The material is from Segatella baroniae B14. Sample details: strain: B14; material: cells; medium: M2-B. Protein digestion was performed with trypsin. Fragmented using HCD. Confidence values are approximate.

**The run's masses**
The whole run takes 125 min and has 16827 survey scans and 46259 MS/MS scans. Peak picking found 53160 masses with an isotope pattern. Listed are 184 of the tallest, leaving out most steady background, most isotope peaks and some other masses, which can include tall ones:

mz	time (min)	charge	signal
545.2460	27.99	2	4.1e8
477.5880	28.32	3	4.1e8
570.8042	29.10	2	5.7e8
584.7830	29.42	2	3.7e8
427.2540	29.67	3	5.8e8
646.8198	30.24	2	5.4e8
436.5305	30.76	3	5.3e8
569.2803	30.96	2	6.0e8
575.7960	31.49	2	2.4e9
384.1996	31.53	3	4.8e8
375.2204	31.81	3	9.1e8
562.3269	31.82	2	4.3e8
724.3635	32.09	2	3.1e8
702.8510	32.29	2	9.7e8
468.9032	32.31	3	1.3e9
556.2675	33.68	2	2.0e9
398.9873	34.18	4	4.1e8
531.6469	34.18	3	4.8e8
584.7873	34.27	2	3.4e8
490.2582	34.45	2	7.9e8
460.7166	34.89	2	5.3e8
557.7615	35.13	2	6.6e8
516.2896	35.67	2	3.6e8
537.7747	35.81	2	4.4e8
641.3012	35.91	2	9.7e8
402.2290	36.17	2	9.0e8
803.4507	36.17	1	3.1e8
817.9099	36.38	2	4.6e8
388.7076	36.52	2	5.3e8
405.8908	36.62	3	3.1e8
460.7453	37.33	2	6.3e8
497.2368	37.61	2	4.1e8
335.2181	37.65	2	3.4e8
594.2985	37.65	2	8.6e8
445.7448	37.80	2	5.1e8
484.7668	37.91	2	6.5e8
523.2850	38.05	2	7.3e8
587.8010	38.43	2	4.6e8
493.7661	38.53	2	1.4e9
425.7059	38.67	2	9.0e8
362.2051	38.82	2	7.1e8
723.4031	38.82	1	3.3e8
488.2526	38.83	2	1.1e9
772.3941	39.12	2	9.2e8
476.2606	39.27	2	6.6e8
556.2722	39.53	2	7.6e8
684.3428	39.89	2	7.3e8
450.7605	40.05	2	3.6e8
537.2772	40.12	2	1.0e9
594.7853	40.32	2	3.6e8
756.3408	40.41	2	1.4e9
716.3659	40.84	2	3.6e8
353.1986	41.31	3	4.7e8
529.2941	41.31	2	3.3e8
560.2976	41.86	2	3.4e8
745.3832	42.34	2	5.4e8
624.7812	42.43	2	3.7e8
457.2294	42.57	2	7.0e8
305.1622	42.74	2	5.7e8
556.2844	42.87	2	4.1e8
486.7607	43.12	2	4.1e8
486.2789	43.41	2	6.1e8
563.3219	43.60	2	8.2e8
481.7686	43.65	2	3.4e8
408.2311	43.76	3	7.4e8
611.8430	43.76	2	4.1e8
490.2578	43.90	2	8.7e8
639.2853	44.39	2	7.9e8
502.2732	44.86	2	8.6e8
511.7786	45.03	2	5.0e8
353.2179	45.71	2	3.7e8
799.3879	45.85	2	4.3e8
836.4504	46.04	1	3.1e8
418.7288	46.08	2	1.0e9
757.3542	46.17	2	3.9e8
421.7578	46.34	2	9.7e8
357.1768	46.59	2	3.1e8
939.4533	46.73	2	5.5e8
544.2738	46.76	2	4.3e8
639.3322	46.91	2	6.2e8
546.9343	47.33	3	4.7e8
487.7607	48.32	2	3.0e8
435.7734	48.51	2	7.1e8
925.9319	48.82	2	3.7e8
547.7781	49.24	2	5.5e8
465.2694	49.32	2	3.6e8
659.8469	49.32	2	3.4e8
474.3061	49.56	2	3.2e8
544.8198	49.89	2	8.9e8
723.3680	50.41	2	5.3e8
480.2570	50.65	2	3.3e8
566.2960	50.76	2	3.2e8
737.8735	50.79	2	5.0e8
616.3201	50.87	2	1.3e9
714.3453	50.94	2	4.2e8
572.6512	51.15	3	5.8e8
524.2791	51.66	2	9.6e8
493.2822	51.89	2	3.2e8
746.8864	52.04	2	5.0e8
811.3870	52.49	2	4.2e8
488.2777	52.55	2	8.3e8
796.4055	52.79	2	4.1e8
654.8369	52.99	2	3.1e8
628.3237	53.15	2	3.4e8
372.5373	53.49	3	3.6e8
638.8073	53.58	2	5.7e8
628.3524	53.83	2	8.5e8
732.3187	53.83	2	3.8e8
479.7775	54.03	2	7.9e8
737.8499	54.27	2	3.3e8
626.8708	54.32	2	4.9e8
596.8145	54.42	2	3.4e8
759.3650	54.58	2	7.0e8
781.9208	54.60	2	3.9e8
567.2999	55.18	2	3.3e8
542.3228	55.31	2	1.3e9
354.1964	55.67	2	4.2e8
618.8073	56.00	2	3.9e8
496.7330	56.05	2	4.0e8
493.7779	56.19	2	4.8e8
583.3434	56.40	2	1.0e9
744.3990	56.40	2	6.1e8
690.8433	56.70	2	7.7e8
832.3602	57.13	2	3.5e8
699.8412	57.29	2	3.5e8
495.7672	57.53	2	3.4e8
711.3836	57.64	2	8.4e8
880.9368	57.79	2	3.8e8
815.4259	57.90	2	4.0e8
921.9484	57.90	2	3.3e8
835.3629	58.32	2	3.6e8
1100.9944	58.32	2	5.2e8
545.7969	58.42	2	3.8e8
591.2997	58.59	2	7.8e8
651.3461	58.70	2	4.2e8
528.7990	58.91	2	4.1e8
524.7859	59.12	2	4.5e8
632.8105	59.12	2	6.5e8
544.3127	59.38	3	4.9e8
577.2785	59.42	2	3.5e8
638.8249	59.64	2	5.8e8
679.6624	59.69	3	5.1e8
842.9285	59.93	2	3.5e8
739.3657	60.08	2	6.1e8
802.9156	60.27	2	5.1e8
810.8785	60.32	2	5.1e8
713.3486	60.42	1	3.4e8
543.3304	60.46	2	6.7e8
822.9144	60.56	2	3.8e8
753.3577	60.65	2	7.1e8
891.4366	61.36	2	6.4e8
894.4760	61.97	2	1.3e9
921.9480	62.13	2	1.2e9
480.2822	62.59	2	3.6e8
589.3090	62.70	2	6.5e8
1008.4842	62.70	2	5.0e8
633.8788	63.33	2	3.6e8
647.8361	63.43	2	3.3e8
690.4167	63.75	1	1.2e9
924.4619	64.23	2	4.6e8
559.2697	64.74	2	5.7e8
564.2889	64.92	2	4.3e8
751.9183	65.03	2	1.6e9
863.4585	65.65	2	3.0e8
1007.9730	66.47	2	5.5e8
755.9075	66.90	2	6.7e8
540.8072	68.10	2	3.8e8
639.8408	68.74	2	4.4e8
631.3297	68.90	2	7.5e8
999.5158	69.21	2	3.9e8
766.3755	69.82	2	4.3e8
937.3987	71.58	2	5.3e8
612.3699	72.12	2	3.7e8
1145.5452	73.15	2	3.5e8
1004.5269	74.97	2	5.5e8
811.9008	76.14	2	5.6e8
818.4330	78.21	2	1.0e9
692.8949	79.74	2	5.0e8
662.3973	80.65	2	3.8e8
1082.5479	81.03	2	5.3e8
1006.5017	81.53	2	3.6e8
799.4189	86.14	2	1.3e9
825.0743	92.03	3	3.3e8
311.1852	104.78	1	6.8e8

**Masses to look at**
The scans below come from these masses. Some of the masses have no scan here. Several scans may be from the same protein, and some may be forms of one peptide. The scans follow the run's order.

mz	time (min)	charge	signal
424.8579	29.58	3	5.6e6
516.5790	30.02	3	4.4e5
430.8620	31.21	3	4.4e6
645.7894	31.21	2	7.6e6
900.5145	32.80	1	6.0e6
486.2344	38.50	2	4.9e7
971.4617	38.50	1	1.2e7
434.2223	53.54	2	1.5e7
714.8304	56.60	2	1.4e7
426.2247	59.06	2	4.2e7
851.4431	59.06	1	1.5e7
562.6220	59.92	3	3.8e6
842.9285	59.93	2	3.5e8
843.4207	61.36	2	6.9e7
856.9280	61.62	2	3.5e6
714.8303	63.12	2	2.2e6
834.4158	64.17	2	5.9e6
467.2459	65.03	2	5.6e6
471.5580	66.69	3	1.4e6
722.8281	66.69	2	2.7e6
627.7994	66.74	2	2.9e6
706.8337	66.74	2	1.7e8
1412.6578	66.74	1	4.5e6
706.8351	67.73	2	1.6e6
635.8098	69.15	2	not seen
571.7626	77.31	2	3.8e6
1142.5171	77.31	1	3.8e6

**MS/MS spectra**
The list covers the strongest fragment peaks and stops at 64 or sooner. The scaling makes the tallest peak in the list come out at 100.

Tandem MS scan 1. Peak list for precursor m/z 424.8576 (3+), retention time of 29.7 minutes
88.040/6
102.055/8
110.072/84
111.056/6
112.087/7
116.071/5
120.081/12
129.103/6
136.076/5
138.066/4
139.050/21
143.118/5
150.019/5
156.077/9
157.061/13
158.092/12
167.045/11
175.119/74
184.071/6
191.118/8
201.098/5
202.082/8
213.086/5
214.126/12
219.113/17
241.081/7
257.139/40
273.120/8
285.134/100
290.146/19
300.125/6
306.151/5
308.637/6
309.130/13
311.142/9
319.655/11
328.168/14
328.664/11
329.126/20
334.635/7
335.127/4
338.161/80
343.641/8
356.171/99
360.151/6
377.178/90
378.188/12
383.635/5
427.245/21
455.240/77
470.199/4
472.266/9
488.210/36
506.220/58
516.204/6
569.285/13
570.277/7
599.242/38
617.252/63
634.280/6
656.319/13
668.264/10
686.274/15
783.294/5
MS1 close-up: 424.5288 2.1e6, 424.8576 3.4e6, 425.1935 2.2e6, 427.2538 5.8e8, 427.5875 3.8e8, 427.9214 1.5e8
Peak annotations: y1+ +R (175.119), y2+ +D (290.146), y3+ +S (377.178), y4+ +E (506.220), y5+ +Q[-17.0265] (617.252), y5++ (309.130), b2+ +HF (285.134), b3+ +A (356.171), b4+ +V (455.240), b5+ +N (569.285), b6+ +S (656.319), b6++ (328.664), y1-NH3+ (158.092), y2-NH3+ (273.120), y3-NH3+ (360.151), y4-H2O+ (488.210), y5-H2O+ (599.242), y5-H2O++ (300.125), y6-H2O+ (686.274), y6-H2O++ (343.641), b3-H2O+ (338.161), b6-H2O++ (319.655), a2+ (257.139), a4+ (427.245), NS-H2O internal (184.071), FA-CO internal (191.118), NS internal (202.082), Q[-17.0265]E-CO internal (213.086), FA internal (219.113), Q[-17.0265]E internal (241.081), D immonium (88.040), E immonium (102.055), H immonium (110.072), R-NH3 immonium (112.087), F immonium (120.081)
Potential peptides:
* HFAVNSQ[-17.0265]ESDR: 0.90

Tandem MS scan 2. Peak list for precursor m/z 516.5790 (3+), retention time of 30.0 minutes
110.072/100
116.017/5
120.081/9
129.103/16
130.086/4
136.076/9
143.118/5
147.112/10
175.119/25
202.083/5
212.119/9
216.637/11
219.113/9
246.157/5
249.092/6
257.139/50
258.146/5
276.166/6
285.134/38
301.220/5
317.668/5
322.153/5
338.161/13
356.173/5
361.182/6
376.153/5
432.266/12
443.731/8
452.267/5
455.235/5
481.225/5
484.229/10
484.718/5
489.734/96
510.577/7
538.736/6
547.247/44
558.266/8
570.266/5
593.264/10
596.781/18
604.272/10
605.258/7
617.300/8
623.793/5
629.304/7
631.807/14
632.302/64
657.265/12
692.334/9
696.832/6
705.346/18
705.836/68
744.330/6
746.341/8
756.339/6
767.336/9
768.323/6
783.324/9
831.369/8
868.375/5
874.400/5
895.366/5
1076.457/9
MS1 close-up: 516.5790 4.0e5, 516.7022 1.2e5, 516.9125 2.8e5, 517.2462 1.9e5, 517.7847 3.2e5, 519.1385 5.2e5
Compared with scan 1, the neutral mass is about 275.16 Da heavier. Shared peaks include scan 1's b2+, b3+, b4+ and y1+.
Peak annotations: y1+ +R (175.119), y2+ +T (276.166), y3+ +R (432.266), y3++ (216.637), y5++ +SD (317.668), y8++ +SQE (489.734), y9++ +N[+0.9840] (547.247), y10++ +V (596.781), y11++ +A (632.302), y12++ +F (705.836), b2+ +HF (285.134), b3+ +A (356.173), b4+ +V (455.235), b5+ +N[+0.9840] (570.266), y5-NH3+ (617.300), y6-NH3+ (746.341), y7-NH3+ (874.400), y8-NH3++ (481.225), y9-NH3+ (1076.457), y9-NH3++ (538.736), y11-NH3++ (623.793), y12-H2O++ (696.832), b3-H2O+ (338.161), b7-H2O+ (767.336), b7-NH3+ (768.323), a2+ (257.139), precursor-H2O+++ (510.577), FA internal (219.113), H immonium (110.072), F immonium (120.081)
Potential peptides:
* HFAVN[+0.9840]SQESDRTR: 0.99

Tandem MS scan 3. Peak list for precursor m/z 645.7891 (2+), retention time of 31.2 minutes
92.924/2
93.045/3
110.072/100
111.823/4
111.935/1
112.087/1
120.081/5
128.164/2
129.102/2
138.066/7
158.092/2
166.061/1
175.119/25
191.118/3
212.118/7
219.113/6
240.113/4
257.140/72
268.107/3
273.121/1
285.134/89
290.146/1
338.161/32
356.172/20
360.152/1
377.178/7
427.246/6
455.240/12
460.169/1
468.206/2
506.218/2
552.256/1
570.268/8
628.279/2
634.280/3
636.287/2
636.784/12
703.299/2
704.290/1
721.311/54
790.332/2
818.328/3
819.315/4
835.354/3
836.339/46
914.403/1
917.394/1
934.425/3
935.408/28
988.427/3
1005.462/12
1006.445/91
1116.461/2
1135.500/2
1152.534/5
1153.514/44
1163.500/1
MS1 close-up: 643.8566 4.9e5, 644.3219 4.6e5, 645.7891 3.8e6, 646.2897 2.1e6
Relative to scan 2, the neutral mass is about 257.15 Da lighter. The peaks in common include that scan's b2+, b3+, b4+, b5+ and y1+. Shifted by that mass, divided by the ion's charge: that scan's y10++ to 468.206 (y8++ here).
Peak annotations: y1+ +R (175.119), y2+ +D (290.146), y3+ +S (377.178), y4+ +E (506.218), y5+ +Q (634.280), y6+ +S (721.311), y7+ +N[+0.9840] (836.339), y8+ +V (935.408), y8++ (468.206), y9+ +A (1006.445), y10+ +F (1153.514), b2+ +HF (285.134), b3+ +A (356.172), b4+ +V (455.240), b5+ +N[+0.9840] (570.268), b8+ +SQE (914.403), b10+ +SD (1116.461), y1-NH3+ (158.092), y2-NH3+ (273.121), y3-NH3+ (360.152), y6-H2O+ (703.299), y6-NH3+ (704.290), y7-H2O+ (818.328), y7-NH3+ (819.315), y8-H2O+ (917.394), y9-H2O+ (988.427), y10-H2O+ (1135.500), b3-H2O+ (338.161), b5-H2O+ (552.256), a2+ (257.140), a4+ (427.246), precursor-H2O++ (636.784), FA-CO internal (191.118), FA internal (219.113), N[+0.9840]SQE internal (460.169), H immonium (110.072), R-NH3 immonium (112.087), F immonium (120.081)
Potential peptides:
* HFAVN[+0.9840]SQESDR: 0.99

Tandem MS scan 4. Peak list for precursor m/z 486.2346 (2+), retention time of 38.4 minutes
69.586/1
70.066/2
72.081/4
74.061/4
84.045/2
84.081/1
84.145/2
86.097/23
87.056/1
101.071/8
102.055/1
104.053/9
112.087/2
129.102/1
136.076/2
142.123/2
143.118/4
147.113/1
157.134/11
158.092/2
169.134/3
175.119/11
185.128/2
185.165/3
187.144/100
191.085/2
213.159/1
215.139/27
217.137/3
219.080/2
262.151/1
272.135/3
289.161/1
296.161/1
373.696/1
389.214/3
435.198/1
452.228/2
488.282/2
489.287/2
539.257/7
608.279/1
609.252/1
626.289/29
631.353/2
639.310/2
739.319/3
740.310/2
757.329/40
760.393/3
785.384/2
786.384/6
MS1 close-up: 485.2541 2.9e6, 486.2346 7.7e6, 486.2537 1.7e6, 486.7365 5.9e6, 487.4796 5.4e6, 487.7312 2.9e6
Peak annotations: y1+ +R (175.119), y2+ +N (289.161), y3+ +Y (452.228), y4+ +S (539.257), y5+ +S (626.289), y6+ +M (757.329), b2+ +TL (215.139), y1-NH3+ (158.092), y2-NH3+ (272.135), y3-NH3+ (435.198), y5-H2O+ (608.279), y6-H2O+ (739.319), y6-NH3+ (740.310), a1+ (74.061), a2+ (187.144), MS-CO internal (191.085), MS internal (219.080), L/I immonium (86.097), N immonium (87.056), M immonium (104.053), R-NH3 immonium (112.087), Y immonium (136.076)
Potential peptides:
* TLMSSYNR: 0.99

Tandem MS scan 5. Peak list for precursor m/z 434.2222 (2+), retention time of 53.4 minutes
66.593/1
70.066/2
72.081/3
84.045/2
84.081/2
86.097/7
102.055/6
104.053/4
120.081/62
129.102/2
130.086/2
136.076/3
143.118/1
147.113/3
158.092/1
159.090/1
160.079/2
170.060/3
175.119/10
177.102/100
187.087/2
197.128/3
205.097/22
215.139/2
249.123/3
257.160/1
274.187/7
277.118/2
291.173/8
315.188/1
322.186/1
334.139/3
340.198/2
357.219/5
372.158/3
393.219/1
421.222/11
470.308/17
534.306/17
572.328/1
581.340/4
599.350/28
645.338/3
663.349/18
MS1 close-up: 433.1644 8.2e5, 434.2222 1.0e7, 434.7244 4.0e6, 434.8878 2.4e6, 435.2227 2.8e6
Peak annotations: y1+ +R (175.119), y2+ +V (274.187), y3+ +M[+15.9949] (421.222), y4+ +I (534.306), y5+ +E (663.349), b2+ +GF (205.097), b3+ +E (334.139), y1-NH3+ (158.092), y2-NH3+ (257.160), y4-CH4SO+ (470.308), y5-CH4SO+ (599.350), y5-H2O+ (645.338), b2-H2O+ (187.087), a2+ (177.102), FE-CO internal (249.123), FE internal (277.118), V immonium (72.081), E-H2O immonium (84.045), L/I immonium (86.097), E immonium (102.055), M immonium (104.053), F immonium (120.081)
Potential peptides:
* GFEIM[+15.9949]VR: 0.99

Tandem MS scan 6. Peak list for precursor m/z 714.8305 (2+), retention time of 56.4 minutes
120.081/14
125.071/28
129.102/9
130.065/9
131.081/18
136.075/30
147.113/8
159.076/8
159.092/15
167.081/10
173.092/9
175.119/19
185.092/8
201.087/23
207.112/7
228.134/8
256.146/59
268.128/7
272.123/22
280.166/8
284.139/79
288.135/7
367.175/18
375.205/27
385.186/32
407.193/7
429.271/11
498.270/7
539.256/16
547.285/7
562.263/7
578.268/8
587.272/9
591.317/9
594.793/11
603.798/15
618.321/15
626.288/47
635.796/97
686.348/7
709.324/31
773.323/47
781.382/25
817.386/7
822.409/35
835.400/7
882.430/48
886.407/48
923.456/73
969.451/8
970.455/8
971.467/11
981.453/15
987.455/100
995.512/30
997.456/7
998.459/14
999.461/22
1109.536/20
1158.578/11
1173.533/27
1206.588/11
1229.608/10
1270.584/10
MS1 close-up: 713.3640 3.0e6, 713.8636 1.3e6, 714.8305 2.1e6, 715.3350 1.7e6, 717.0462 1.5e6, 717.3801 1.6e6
Relative to scan 4, the neutral mass is about 457.19 Da heavier. The peaks in common include that scan's y1+, y4+ and y5+.
Peak annotations: y1+ +R (175.119), y4+ +SYN (539.256), y5+ +S (626.288), y6+ +M[+15.9949] (773.323), y7+ +L (886.407), y8+ +T (987.455), y9+ +W (1173.533), y9++ (587.272), y10+ +P (1270.584), y10++ (635.796), b2+ +SA (159.076), y6-CH4SO+ (709.324), y7-CH4SO+ (822.409), y8-CH4SO+ (923.456), y8-H2O+ (969.451), y9-CH4SO+ (1109.536), y9-H2O++ (578.268), y10-CH4SO+ (1206.588), y10-CH4SO++ (603.798), a2+ (131.081), a3+ (228.134), PWT-H2O internal (367.175), PWT internal (385.186), PWTL internal (498.270), Y immonium (136.075), W immonium (159.092), y8-H2O+ iso1 (970.455)
Potential peptides:
* SAPWTLM[+15.9949]SSYNR: 0.99
Likely also present: AEAYLTYAEATAR (2+, m/z 715.35): b2+ (201.087), b3+ (272.123), y5+ (547.285), y6+ (618.321), y7+ (781.382), y8+ (882.430), y9+ (995.512), y10+ (1158.578), y11+ (1229.608)

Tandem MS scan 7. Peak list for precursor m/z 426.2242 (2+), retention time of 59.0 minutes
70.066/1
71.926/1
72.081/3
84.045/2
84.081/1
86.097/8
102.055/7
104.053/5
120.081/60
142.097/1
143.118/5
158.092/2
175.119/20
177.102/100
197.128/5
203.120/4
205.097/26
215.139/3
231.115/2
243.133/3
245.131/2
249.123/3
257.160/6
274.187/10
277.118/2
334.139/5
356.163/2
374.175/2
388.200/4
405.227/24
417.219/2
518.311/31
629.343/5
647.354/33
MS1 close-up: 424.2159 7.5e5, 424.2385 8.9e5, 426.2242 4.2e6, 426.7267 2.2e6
Relative to scan 5, the neutral mass is about 16.00 Da lighter. Recurring here: scan 5's b2+, b3+, y1+ and y2+. Shifted by that mass: scan 5's y3+ to 405.227, y4+ to 518.311, y5+ to 647.354.
Peak annotations: y1+ +R (175.119), y2+ +V (274.187), y3+ +M (405.227), y4+ +I (518.311), y5+ +E (647.354), b2+ +GF (205.097), b3+ +E (334.139), y1-NH3+ (158.092), y2-NH3+ (257.160), y3-NH3+ (388.200), y5-H2O+ (629.343), a2+ (177.102), precursor-H2O++ (417.219), MV-CO internal (203.120), EI-CO internal (215.139), MV internal (231.115), EI internal (243.133), IM internal (245.131), FE-CO internal (249.123), FE internal (277.118), EIM-H2O internal (356.163), EIM internal (374.175), V immonium (72.081), E-H2O immonium (84.045), L/I immonium (86.097), E immonium (102.055), M immonium (104.053), F immonium (120.081)
Potential peptides:
* GFEIMVR: 0.99

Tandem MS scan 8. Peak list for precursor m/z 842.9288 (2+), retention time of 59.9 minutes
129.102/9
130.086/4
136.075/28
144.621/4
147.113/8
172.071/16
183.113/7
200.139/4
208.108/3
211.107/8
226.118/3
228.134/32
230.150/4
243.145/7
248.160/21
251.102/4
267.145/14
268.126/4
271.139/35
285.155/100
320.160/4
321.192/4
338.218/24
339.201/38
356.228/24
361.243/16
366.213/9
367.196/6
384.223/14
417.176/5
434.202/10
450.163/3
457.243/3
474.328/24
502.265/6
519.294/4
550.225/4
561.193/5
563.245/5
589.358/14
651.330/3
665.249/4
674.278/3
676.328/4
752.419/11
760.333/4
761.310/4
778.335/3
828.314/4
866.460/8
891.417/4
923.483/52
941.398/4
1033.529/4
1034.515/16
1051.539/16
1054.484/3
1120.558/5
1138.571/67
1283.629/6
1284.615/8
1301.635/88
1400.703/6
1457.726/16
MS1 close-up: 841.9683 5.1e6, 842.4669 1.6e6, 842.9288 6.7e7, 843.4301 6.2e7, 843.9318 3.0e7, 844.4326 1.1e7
Peak annotations: y1+ +K (147.113), y2+ +T (248.160), y3+ +L (361.243), y4+ +L (474.328), y5+ +D (589.358), y6+ +Y (752.419), y7+ +N (866.460), y8+ +G (923.483), y9+ +Q (1051.539), y10+ +S (1138.571), y11+ +Y (1301.635), y12+ +V (1400.703), y13+ +G (1457.726), b2+ +IN (228.134), b3+ +G (285.155), b4+ +V (384.223), y1-H2O+ (129.102), y1-NH3+ (130.086), y2-H2O+ (230.150), y9-H2O+ (1033.529), y9-NH3+ (1034.515), y10-H2O+ (1120.558), y11-H2O+ (1283.629), y11-NH3+ (1284.615), b2-NH3+ (211.107), b3-H2O+ (267.145), b3-NH3+ (268.126), b4-H2O+ (366.213), b4-NH3+ (367.196), a2+ (200.139), a4+ (356.228), NG internal (172.071), YS internal (251.102), NGV internal (271.139), GVY internal (320.160), NGVY internal (434.202), GNYD internal (450.163), Y immonium (136.075)
Potential peptides:
* INGVYSQGNYDLLTK: 0.99

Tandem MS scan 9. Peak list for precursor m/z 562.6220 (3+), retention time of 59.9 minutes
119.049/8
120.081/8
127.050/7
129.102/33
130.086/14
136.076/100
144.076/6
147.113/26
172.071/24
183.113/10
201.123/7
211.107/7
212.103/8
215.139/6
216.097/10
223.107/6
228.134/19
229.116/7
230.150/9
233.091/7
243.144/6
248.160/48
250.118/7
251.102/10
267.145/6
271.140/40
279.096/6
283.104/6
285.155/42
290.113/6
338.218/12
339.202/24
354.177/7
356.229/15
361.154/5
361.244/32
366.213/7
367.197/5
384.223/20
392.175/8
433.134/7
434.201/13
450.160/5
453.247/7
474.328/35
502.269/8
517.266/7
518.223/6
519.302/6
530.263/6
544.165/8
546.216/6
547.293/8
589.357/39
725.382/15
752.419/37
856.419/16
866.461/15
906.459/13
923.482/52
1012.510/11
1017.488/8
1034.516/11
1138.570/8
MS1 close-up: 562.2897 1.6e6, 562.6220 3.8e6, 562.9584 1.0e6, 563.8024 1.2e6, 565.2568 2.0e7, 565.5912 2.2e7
Peak annotations: y1+ +K (147.113), y2+ +T (248.160), y3+ +L (361.244), y4+ +L (474.328), y5+ +D (589.357), y6+ +Y (752.419), y7+ +N (866.461), y8+ +G (923.482), y10+ +SQ (1138.570), b2+ +IN (228.134), b3+ +G (285.155), b4+ +V (384.223), y1-H2O+ (129.102), y1-NH3+ (130.086), y2-H2O+ (230.150), y8-NH3+ (906.459), y9-NH3+ (1034.516), y9-H2O++ (517.266), b2-NH3+ (211.107), b3-H2O+ (267.145), b4-H2O+ (366.213), b4-NH3+ (367.197), b5-NH3+ (530.263), a4+ (356.229), NG-CO internal (144.076), NG internal (172.071), DL-CO internal (201.123), LT internal (215.139), SQ internal (216.097), YS-CO internal (223.107), DL internal (229.116), YS-H2O internal (233.091), YS internal (251.102), NGV internal (271.140), YD internal (279.096), NGVY internal (434.201), GNYD internal (450.160), Y immonium (136.076)
Potential peptides:
* INGVYSQGNYDLLTK selected as M+1: 0.99

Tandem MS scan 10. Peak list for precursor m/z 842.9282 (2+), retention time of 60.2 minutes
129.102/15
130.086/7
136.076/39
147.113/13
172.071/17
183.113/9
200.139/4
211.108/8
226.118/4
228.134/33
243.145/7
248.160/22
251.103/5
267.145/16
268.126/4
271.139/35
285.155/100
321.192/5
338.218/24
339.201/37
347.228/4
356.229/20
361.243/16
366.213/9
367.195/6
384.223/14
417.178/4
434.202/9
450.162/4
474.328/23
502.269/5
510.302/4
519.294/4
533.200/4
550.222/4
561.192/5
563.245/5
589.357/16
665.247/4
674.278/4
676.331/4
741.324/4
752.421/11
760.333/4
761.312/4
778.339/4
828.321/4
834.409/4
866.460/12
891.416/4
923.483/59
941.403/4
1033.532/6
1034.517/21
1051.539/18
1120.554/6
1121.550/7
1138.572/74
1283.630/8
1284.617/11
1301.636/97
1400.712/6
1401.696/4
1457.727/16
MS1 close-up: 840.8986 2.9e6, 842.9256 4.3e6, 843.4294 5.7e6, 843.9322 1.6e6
The same precursor as scan 8 and at about the same time. The peaks in common include scan 8's y6+, y7+, y8+, y9+, y10+, y11+, y12+ and y13+.
Peak annotations: y1+ +K (147.113), y2+ +T (248.160), y3+ +L (361.243), y4+ +L (474.328), y5+ +D (589.357), y6+ +Y (752.421), y7+ +N (866.460), y8+ +G (923.483), y9+ +Q (1051.539), y10+ +S (1138.572), y11+ +Y (1301.636), y12+ +V (1400.712), y13+ +G (1457.727), b2+ +IN (228.134), b3+ +G (285.155), b4+ +V (384.223), y1-H2O+ (129.102), y1-NH3+ (130.086), y9-H2O+ (1033.532), y9-NH3+ (1034.517), y10-H2O+ (1120.554), y10-NH3+ (1121.550), y11-H2O+ (1283.630), y11-NH3+ (1284.617), b2-NH3+ (211.108), b3-H2O+ (267.145), b3-NH3+ (268.126), b4-H2O+ (366.213), b4-NH3+ (367.195), a2+ (200.139), a4+ (356.229), precursor-NH3++ (834.409), NG internal (172.071), YS internal (251.103), NGV internal (271.139), NGVY internal (434.202), GNYD internal (450.162), Y immonium (136.076)
Potential peptides:
* INGVYSQGNYDLLTK: 0.99

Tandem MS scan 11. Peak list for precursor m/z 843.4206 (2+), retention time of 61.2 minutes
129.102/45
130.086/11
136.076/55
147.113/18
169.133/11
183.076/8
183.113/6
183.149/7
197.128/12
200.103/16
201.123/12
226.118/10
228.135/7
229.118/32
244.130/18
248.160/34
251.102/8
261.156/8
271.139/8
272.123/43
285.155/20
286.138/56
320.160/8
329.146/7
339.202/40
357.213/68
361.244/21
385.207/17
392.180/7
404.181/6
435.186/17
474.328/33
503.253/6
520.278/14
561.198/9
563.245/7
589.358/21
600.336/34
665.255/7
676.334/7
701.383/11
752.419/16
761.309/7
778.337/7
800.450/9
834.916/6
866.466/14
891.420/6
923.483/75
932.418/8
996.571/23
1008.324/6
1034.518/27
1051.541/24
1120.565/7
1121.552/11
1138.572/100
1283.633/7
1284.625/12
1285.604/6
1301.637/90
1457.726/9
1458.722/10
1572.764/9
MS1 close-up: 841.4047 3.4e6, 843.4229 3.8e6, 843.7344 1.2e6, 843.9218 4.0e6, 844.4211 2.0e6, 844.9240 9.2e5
Relative to scan 8, this peptide measures about 0.98 Da heavier. Recurring here: scan 8's y5+, y6+, y7+, y8+, y9+, y10+, y11+ and y13+. Moved by the same mass: scan 8's b2+ to 229.118, b3+ to 286.138, b4+ to 385.207.
Peak annotations: y1+ +K (147.113), y2+ +T (248.160), y3+ +L (361.244), y4+ +L (474.328), y5+ +D (589.358), y6+ +Y (752.419), y7+ +N (866.466), y8+ +G (923.483), y9+ +Q (1051.541), y10+ +S (1138.572), y11+ +Y (1301.637), y13+ +GV (1457.726), y14+ +N[+0.9840] (1572.764), b2+ +IN[+0.9840] (229.118), b3+ +G (286.138), b4+ +V (385.207), y1-H2O+ (129.102), y1-NH3+ (130.086), y9-NH3+ (1034.518), y10-H2O+ (1120.565), y10-NH3+ (1121.552), y11-H2O+ (1283.633), a2+ (201.123), a4+ (357.213), precursor-NH3++ (834.916), YS internal (251.102), N[+0.9840]GV internal (272.123), GVY internal (320.160), YDL internal (392.180), N[+0.9840]GVY internal (435.186), Y immonium (136.076), y13+ iso1 (1458.722)
Potential peptides:
* IN[+0.9840]GVYSQGNYDLLTK: 0.98

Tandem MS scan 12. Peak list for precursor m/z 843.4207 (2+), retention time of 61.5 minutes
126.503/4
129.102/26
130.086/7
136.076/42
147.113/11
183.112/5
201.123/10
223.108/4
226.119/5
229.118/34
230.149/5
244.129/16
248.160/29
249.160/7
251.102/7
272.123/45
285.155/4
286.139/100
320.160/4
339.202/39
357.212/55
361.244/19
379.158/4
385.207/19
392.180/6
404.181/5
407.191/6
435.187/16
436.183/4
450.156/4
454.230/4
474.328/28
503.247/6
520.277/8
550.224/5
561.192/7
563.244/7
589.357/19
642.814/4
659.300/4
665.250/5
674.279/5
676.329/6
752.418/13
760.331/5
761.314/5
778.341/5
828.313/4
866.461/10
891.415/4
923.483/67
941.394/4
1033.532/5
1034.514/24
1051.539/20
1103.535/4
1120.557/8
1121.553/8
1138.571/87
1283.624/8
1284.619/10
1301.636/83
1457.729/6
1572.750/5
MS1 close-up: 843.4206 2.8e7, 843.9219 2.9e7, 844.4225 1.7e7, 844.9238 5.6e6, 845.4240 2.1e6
The same precursor as scan 11 and at about the same time. Recurring here: scan 11's y6+, y7+, y8+, y9+, y10+, y11+, y13+ and y14+.
Peak annotations: y1+ +K (147.113), y2+ +T (248.160), y3+ +L (361.244), y4+ +L (474.328), y5+ +D (589.357), y6+ +Y (752.418), y7+ +N (866.461), y8+ +G (923.483), y9+ +Q (1051.539), y10+ +S (1138.571), y11+ +Y (1301.636), y13+ +GV (1457.729), y14+ +N[+0.9840] (1572.750), b2+ +IN[+0.9840] (229.118), b3+ +G (286.139), b4+ +V (385.207), y1-H2O+ (129.102), y1-NH3+ (130.086), y2-H2O+ (230.149), y9-H2O+ (1033.532), y9-NH3+ (1034.514), y10-H2O+ (1120.557), y10-NH3+ (1121.553), y11-H2O+ (1283.624), y11-NH3+ (1284.619), y11-NH3++ (642.814), a2+ (201.123), a4+ (357.212), YS-CO internal (223.108), YS internal (251.102), N[+0.9840]GV internal (272.123), GVY internal (320.160), YSQ internal (379.158), YDL internal (392.180), GVYS internal (407.191), N[+0.9840]GVY internal (435.187), YSQG internal (436.183), Y immonium (136.076)
Potential peptides:
* IN[+0.9840]GVYSQGNYDLLTK: 0.99

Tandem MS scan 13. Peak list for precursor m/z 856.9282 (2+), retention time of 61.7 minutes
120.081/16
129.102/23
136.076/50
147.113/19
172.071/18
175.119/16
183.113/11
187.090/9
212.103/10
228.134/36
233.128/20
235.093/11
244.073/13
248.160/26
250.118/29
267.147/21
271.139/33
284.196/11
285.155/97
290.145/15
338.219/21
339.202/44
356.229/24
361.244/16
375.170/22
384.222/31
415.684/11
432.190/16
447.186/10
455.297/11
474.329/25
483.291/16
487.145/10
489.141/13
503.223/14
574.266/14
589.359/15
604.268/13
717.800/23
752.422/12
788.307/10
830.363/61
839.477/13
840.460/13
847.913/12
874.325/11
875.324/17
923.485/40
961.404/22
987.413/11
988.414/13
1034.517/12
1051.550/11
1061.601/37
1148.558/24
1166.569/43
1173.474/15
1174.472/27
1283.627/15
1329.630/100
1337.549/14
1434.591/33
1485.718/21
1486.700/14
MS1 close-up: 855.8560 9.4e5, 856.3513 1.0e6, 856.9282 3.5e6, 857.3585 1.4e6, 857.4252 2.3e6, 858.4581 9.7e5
Compared with scan 8, this peptide measures about 28.00 Da heavier. Recurring here: scan 8's y1+, y2+, y3+, y4+, y5+, y6+, y8+ and y9+. Moved by the same mass: that scan's y10+ to 1166.569, y11+ to 1329.630, y13+ to 1485.718.
Peak annotations: y1+ +K (147.113), y2+ +T (248.160), y3+ +L (361.244), y4+ +L (474.329), y5+ +D (589.359), y6+ +Y (752.422), y8+ +GN (923.485), y9+ +Q (1051.550), y10+ +S[+27.9949] (1166.569), y11+ +Y (1329.630), y13+ +GV (1485.718), b2+ +IN (228.134), b3+ +G (285.155), b4+ +V (384.222), y1-H2O+ (129.102), y9-NH3+ (1034.517), y10-H2O+ (1148.558), b3-H2O+ (267.147), b8-NH3+ (830.363), a4+ (356.229), NG internal (172.071), NGV internal (271.139), Y immonium (136.076)
Potential peptides:
* INGVYS[+27.9949]QGNYDLLTK: 0.90

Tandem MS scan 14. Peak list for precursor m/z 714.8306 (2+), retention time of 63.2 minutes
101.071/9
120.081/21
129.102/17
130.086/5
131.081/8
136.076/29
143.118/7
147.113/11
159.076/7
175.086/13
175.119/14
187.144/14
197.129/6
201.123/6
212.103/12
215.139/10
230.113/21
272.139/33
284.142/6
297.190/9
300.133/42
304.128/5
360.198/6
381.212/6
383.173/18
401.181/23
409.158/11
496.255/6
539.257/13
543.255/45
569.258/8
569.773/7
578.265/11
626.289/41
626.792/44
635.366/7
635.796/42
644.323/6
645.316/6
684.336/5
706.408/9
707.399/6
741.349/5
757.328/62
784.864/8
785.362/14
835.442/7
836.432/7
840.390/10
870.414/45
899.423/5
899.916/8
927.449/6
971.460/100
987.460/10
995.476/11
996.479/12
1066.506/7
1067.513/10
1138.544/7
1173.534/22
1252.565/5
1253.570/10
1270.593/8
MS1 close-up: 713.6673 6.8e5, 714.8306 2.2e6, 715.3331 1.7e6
The same precursor as scan 6, but 7 min later. A modification may sit on another residue here, which would move the fragments between the two sites. Shared peaks include scan 6's b2+, y1+, y4+, y5+, y9+, y10+ and y10++.
Peak annotations: y1+ +R (175.119), y4+ +SYN (539.257), y5+ +S (626.289), y6+ +M (757.328), y7+ +L (870.414), y8+ +T (971.460), y9+ +W[+15.9949] (1173.534), y10+ +P (1270.593), y10++ (635.796), b2+ +SA (159.076), y9-H2O++ (578.265), y10-H2O+ (1252.565), y10-NH3+ (1253.570), y10-H2O++ (626.792), b7-H2O+ (785.362), a2+ (131.081), TL-CO internal (187.144), TL-H2O internal (197.129), TL internal (215.139), PW[+15.9949]-CO internal (272.139), PW[+15.9949] internal (300.133), W[+15.9949]T internal (304.128), PW[+15.9949]T-H2O internal (383.173), PW[+15.9949]T internal (401.181), Y immonium (136.076)
Potential peptides:
* SAPW[+15.9949]TLMSSYNR: 0.99

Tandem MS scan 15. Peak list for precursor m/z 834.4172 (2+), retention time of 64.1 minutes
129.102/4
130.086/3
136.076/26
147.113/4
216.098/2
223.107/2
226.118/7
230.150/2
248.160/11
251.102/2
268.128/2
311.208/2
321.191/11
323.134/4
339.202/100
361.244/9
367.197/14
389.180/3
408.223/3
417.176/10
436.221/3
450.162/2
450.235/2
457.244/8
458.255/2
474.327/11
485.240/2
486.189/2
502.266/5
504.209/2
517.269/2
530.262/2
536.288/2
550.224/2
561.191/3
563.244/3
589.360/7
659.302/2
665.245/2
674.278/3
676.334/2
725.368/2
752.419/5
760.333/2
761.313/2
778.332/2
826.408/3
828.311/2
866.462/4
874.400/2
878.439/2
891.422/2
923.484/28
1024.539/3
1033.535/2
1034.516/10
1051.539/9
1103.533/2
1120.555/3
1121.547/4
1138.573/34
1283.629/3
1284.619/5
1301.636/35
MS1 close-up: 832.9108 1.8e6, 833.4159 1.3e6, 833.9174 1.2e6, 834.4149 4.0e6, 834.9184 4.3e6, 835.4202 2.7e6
Compared with scan 10, the neutral mass is about 17.02 Da lighter. Shared peaks include scan 10's y4+, y5+, y6+, y7+, y8+, y9+, y10+ and y11+. Moved by the same mass: scan 10's b3+ to 268.128, b4+ to 367.197.
Peak annotations: y1+ +K (147.113), y2+ +T (248.160), y3+ +L (361.244), y4+ +L (474.327), y5+ +D (589.360), y6+ +Y (752.419), y7+ +N (866.462), y8+ +G (923.484), y9+ +Q (1051.539), y10+ +S (1138.573), y11+ +Y (1301.636), b3+ +IN[-17.0265]G (268.128), b4+ +V (367.197), b5+ +Y (530.262), y1-H2O+ (129.102), y1-NH3+ (130.086), y2-H2O+ (230.150), y9-H2O+ (1033.535), y9-NH3+ (1034.516), y9-H2O++ (517.269), y10-H2O+ (1120.555), y10-NH3+ (1121.547), y11-H2O+ (1283.629), y11-NH3+ (1284.619), b3-NH3+ (251.102), a4+ (339.202), a5+ (502.266), SQ internal (216.098), N[-17.0265]GVY internal (417.176), GNYD internal (450.162), Y immonium (136.076)
Potential peptides:
* IN[-17.0265]GVYSQGNYDLLTK: 0.70

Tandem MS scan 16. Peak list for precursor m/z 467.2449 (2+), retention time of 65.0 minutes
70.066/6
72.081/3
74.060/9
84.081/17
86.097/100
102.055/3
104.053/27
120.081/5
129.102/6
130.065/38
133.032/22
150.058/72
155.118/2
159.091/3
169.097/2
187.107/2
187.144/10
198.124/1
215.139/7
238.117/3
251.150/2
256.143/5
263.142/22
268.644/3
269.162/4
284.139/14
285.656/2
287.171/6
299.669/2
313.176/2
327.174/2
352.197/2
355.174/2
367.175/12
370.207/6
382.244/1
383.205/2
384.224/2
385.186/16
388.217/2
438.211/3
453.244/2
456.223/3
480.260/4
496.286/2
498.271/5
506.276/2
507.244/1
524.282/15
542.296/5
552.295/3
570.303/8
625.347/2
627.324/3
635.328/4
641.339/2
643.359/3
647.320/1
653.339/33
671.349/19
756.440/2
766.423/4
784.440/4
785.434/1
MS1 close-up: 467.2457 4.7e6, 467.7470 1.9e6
Peak annotations: y1+ +M (150.058), y2+ +L (263.142), y5+ +PWT (647.320), b3+ +KSA (287.171), b4+ +P (384.224), b5+ +W (570.303), b5++ (285.656), b6+ +T (671.349), b7+ +L (784.440), b2-H2O+ (198.124), b3-H2O+ (269.162), b5-H2O+ (552.295), b6-H2O+ (653.339), b6-H2O++ (327.174), b7-H2O+ (766.423), a6+ (643.359), a7+ (756.440), AP internal (169.097), TL-CO internal (187.144), TL internal (215.139), PW-CO internal (256.143), PW internal (284.139), APW internal (355.174), PWT-H2O internal (367.175), PWT internal (385.186), APWT internal (456.223), PWTL internal (498.271), P immonium (70.066), T immonium (74.060), K-NH3 immonium (84.081), L/I immonium (86.097), M immonium (104.053), W immonium (159.091)
Potential peptides:
* KSAPWTLM: 0.98

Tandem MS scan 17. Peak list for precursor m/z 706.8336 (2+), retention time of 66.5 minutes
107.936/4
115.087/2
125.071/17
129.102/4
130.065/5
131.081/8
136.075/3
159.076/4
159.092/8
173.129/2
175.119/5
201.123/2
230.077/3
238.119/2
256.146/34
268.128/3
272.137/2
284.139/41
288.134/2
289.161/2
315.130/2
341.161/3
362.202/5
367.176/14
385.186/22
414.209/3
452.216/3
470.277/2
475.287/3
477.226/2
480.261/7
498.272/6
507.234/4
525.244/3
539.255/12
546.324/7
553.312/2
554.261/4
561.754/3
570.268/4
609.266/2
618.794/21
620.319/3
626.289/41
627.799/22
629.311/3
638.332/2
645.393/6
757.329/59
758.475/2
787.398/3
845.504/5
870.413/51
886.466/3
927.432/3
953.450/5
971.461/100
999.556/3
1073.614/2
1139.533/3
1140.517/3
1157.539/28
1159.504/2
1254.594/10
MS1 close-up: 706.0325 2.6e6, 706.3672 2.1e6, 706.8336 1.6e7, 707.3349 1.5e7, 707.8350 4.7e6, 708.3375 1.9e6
Relative to scan 6, this peptide measures about 15.99 Da lighter. Shared peaks include scan 6's b2+, y1+, y4+ and y5+. Moved by the same mass: scan 6's y6+ to 757.329, y7+ to 870.413, y8+ to 971.461, y9+ to 1157.539, y10+ to 1254.594.
Peak annotations: y1+ +R (175.119), y2+ +N (289.161), y4+ +SY (539.255), y5+ +S (626.289), y6+ +M (757.329), y7+ +L (870.413), y8+ +T (971.461), y9+ +W (1157.539), y10+ +P (1254.594), y10++ (627.799), b2+ +SA (159.076), y2-NH3+ (272.137), y5-NH3+ (609.266), y8-H2O+ (953.450), y8-H2O++ (477.226), y9-H2O+ (1139.533), y9-NH3+ (1140.517), y9-H2O++ (570.268), y10-H2O++ (618.794), b3-H2O+ (238.119), b5-H2O+ (525.244), b6-H2O+ (638.332), a2+ (131.081), PW-CO internal (256.146), PW internal (284.139), WT internal (288.134), PWT-H2O internal (367.176), PWT internal (385.186), PWTL internal (498.272), PWTLM internal (629.311), Y immonium (136.075), W immonium (159.092)
Potential peptides:
* SAPWTLMSSYNR: 0.99
Likely also present: DNEQNSNKLDISLVALGGTK (3+, m/z 706.03): b2+ (230.077), y4+ (362.202), y5+ (475.287), y6+ (546.324), y7+ (645.393), y8+ (758.475), y9+ (845.504), y11+ (1073.614)

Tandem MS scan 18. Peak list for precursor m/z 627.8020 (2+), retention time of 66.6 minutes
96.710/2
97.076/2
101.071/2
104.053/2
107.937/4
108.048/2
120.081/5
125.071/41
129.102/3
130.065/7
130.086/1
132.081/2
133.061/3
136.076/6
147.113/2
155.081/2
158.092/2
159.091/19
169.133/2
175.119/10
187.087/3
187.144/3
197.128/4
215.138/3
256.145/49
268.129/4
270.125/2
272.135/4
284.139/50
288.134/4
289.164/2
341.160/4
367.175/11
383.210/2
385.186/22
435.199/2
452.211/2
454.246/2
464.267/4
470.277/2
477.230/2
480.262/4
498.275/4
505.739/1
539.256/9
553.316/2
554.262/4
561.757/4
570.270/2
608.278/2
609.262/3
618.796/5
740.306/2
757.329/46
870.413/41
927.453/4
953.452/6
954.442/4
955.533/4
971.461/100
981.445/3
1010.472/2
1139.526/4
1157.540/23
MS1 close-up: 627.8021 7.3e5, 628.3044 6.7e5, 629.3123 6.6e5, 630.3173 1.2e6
Compared with scan 17, this peptide measures about 158.06 Da lighter. The two peak together, so the shorter may have broken off the longer in the ion source. Shared peaks include that scan's y1+, y2+, y4+, y6+, y7+, y8+ and y9+.
Peak annotations: y1+ +R (175.119), y2+ +N (289.164), y4+ +SY (539.256), y6+ +MS (757.329), y7+ +L (870.413), y8+ +T (971.461), y9+ +W (1157.540), b2+ +PW (284.139), b3+ +T (385.186), b4+ +L (498.275), y1-NH3+ (158.092), y2-NH3+ (272.135), y3-NH3+ (435.199), y5-H2O+ (608.278), y5-NH3+ (609.262), y6-NH3+ (740.306), y8-H2O+ (953.452), y8-NH3+ (954.442), y8-H2O++ (477.230), y9-H2O+ (1139.526), y9-H2O++ (570.270), b3-H2O+ (367.175), b4-H2O+ (480.262), a2+ (256.145), a4+ (470.277), precursor-H2O++ (618.796), TL-CO internal (187.144), TL-H2O internal (197.128), TL internal (215.138), WT-H2O internal (270.125), WT internal (288.134), M immonium (104.053), Y immonium (136.076), W immonium (159.091)
Potential peptides:
* PWTLMSSYNR: 0.99

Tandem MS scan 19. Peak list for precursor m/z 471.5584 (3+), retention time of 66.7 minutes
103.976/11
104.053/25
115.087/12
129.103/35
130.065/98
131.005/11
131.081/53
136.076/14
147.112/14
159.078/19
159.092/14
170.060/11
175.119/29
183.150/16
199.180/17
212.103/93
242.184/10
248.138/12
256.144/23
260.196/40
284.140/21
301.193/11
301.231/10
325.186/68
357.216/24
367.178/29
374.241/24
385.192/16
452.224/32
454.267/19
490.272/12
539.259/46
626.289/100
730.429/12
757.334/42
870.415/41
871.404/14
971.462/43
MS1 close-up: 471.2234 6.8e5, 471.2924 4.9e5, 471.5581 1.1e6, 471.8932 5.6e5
The same neutral mass as scan 17, at another charge and at about the same time. Recurring here: scan 17's b2+, y1+, y4+, y5+, y6+, y7+ and y8+.
Peak annotations: y1+ +R (175.119), y3+ +YN (452.224), y4+ +S (539.259), y5+ +S (626.289), y6+ +M (757.334), y7+ +L (870.415), y8+ +T (971.462), b2+ +SA (159.078), a2+ (131.081), PW-CO internal (256.144), PW internal (284.140), M immonium (104.053), Y immonium (136.076), W immonium (159.092)
Potential peptides:
* SAPWTLMSSYNR: 0.99

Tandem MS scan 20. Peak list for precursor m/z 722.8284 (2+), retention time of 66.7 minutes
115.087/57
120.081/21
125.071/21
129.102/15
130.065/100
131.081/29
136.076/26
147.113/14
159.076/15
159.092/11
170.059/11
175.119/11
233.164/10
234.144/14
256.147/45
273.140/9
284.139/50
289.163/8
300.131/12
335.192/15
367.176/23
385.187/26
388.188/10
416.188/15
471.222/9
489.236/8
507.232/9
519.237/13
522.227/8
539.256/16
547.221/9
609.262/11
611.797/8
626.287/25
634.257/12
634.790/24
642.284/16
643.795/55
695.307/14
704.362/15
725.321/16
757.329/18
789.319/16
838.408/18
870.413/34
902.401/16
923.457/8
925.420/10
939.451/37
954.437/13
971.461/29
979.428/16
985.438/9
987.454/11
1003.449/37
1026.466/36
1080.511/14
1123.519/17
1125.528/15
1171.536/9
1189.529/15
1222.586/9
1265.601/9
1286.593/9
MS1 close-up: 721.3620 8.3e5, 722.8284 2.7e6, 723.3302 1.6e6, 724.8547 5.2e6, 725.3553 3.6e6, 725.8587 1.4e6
Relative to scan 19, the neutral mass is about 31.99 Da heavier. Shared peaks include that scan's b2+, y1+, y4+ and y5+. Shifted by that mass: that scan's y6+ to 789.319, y7+ to 902.401, y8+ to 1003.449.
Peak annotations: y1+ +R (175.119), y2+ +N (289.163), y4+ +SY (539.256), y5+ +S (626.287), y6+ +M[+31.9898] (789.319), y7+ +L (902.401), y8+ +T (1003.449), y9+ +W (1189.529), y10++ +P (643.795), b2+ +SA (159.076), y4-NH3+ (522.227), y5-NH3+ (609.262), y8-H2O+ (985.438), y10-H2O++ (634.790), a2+ (131.081), PWT-H2O internal (367.176), PWT internal (385.187), Y immonium (136.076), W immonium (159.092)
Potential peptides:
* SAPWTLM[+31.9898]SSYNR: 0.60
* SAPW[+31.9898]TLMSSYNR: 0.30

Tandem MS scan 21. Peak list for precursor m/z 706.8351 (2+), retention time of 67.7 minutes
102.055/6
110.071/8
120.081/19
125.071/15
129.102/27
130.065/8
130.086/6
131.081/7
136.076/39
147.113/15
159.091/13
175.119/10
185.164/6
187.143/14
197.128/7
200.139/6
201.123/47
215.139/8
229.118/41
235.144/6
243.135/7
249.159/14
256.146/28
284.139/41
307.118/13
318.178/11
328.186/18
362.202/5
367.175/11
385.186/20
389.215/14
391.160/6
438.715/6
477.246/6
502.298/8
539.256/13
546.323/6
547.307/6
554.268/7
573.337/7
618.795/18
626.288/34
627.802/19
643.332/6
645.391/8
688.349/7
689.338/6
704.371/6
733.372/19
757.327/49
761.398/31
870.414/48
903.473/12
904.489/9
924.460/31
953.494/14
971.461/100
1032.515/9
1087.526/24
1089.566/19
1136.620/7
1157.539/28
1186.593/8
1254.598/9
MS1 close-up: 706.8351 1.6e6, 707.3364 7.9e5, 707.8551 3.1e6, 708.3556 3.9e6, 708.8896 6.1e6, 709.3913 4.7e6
Same neutral mass as scan 19, at another charge. Recurring here: that scan's y1+, y4+, y5+, y6+, y7+ and y8+.
Peak annotations: y1+ +R (175.119), y4+ +SYN (539.256), y5+ +S (626.288), y6+ +M (757.327), y7+ +L (870.414), y8+ +T (971.461), y9+ +W (1157.539), y10+ +P (1254.598), y10++ (627.802), y10-H2O++ (618.795), a2+ (131.081), PWT-H2O internal (367.175), PWT internal (385.186), Y immonium (136.076), W immonium (159.091)
Potential peptides:
* SAPWTLMSSYNR: 0.99

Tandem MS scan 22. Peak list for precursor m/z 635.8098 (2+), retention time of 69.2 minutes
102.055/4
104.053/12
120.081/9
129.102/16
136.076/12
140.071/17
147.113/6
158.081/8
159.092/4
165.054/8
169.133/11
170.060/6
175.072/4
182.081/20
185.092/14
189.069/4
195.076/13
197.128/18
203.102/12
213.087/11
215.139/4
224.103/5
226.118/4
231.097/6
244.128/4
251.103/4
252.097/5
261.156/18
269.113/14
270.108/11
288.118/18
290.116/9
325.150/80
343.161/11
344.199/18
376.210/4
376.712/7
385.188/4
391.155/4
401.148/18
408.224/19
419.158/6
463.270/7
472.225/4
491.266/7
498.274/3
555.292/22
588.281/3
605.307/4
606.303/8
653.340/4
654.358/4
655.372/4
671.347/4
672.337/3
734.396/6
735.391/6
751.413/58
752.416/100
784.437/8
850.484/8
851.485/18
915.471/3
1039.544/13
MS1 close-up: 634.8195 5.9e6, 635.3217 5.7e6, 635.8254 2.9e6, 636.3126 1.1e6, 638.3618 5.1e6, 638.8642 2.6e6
Peak annotations: y1+ +Y (182.081), y2+ +S (269.113), b6+ (671.347), b7+ +L (784.437), b8+ +M (915.471), y2-H2O+ (251.103), b6-H2O+ (653.340), M immonium (104.053), Y immonium (136.076), W immonium (159.092)
Potential peptides:
* KSAPWTLMSSY: 0.90

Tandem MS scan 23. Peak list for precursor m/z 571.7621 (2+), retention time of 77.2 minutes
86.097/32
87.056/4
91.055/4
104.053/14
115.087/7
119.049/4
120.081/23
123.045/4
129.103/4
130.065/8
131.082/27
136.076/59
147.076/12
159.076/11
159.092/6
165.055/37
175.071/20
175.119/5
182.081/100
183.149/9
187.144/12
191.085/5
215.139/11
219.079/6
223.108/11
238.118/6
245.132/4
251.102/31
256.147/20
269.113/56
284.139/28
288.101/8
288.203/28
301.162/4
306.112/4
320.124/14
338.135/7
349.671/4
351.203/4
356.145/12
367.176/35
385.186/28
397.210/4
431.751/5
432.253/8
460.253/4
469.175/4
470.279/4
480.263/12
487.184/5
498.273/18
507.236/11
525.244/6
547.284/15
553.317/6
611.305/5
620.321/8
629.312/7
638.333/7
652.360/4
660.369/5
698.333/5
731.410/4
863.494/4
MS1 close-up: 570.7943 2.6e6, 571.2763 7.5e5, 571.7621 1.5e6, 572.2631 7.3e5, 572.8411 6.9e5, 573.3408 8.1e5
Relative to scan 17, this peptide measures about 270.14 Da lighter. Recurring here: scan 17's b2+. Moved by the same mass: that scan's y4+ to 269.113 (y2+ here), y5+ to 356.145 (y3+ here), y6+ to 487.184 (y4+ here).
Peak annotations: y1+ +Y (182.081), y2+ +S (269.113), y3+ +S (356.145), y4+ +M (487.184), b2+ +SA (159.076), y2-H2O+ (251.102), y3-H2O+ (338.135), y4-H2O+ (469.175), b3-H2O+ (238.118), b5-H2O+ (525.244), b6-H2O+ (638.333), a2+ (131.082), SS-CO internal (147.076), SS internal (175.071), TL-CO internal (187.144), MS-CO internal (191.085), TL internal (215.139), MS internal (219.079), LM internal (245.132), PW-CO internal (256.147), PW internal (284.139), MSS-H2O internal (288.101), MSS internal (306.112), PWT-H2O internal (367.176), PWT internal (385.186), PWTL internal (498.273), PWTLM internal (629.312), L/I immonium (86.097), M immonium (104.053), Y immonium (136.076), W immonium (159.092)
Potential peptides:
* SAPWTLMSSY: 0.99

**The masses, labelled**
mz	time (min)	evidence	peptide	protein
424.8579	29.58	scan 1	HFAVNSQ[-17.0265]ESDR	Exo-1,4-beta glucosidase (D8DY03)
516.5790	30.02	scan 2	HFAVN[+0.9840]SQESDRTR	Exo-1,4-beta glucosidase (D8DY03)
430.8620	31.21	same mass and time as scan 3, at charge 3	HFAVN[+0.9840]SQESDR	Exo-1,4-beta glucosidase (D8DY03)
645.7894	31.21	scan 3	HFAVN[+0.9840]SQESDR	Exo-1,4-beta glucosidase (D8DY03)
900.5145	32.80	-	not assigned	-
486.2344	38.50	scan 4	TLMSSYNR	Exo-1,4-beta glucosidase (D8DY03)
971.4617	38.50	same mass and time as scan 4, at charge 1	TLMSSYNR	Exo-1,4-beta glucosidase (D8DY03)
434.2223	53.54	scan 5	GFEIM[+15.9949]VR	Exo-1,4-beta glucosidase (D8DY03)
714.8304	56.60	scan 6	SAPWTLM[+15.9949]SSYNR	Exo-1,4-beta glucosidase (D8DY03)
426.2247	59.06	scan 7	GFEIMVR	Exo-1,4-beta glucosidase (D8DY03)
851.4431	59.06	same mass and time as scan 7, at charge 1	GFEIMVR	Exo-1,4-beta glucosidase (D8DY03)
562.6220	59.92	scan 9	INGVYSQGNYDLLTK selected as M+1	Exo-1,4-beta glucosidase (D8DY03)
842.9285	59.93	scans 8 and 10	INGVYSQGNYDLLTK	Exo-1,4-beta glucosidase (D8DY03)
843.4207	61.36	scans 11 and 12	IN[+0.9840]GVYSQGNYDLLTK	Exo-1,4-beta glucosidase (D8DY03)
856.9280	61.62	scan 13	INGVYS[+27.9949]QGNYDLLTK	Exo-1,4-beta glucosidase (D8DY03)
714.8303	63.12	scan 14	SAPW[+15.9949]TLMSSYNR	Exo-1,4-beta glucosidase (D8DY03)
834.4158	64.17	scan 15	IN[-17.0265]GVYSQGNYDLLTK (uncertain)	Exo-1,4-beta glucosidase (D8DY03), if the peptide is right
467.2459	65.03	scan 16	KSAPWTLM	Exo-1,4-beta glucosidase (D8DY03)
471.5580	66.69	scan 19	SAPWTLMSSYNR	Exo-1,4-beta glucosidase (D8DY03)
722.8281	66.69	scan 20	SAPWTLM[+31.9898]SSYNR (site uncertain)	Exo-1,4-beta glucosidase (D8DY03)
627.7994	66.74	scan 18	PWTLMSSYNR	Exo-1,4-beta glucosidase (D8DY03)
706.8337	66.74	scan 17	SAPWTLMSSYNR	Exo-1,4-beta glucosidase (D8DY03)
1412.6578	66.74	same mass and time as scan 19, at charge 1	SAPWTLMSSYNR	Exo-1,4-beta glucosidase (D8DY03)
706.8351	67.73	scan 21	SAPWTLMSSYNR	Exo-1,4-beta glucosidase (D8DY03)
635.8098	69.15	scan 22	KSAPWTLMSSY	Exo-1,4-beta glucosidase (D8DY03)
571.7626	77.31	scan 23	SAPWTLMSSY	Exo-1,4-beta glucosidase (D8DY03)
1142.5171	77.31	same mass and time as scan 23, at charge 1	SAPWTLMSSY	Exo-1,4-beta glucosidase (D8DY03)

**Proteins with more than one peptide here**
- Scans 1, 2, 3, 4, 5, 6, 7, 8, 9, 10, 11, 12, 13, 14, 16, 17, 18, 19, 20, 21, 22 and 23: 10 peptides of Exo-1,4-beta glucosidase (PBR_0352, D8DY03, Segatella baroniae). These scans cover residues 196-208 and 225-259 of its 785 residues. Scan 15 may belong here too.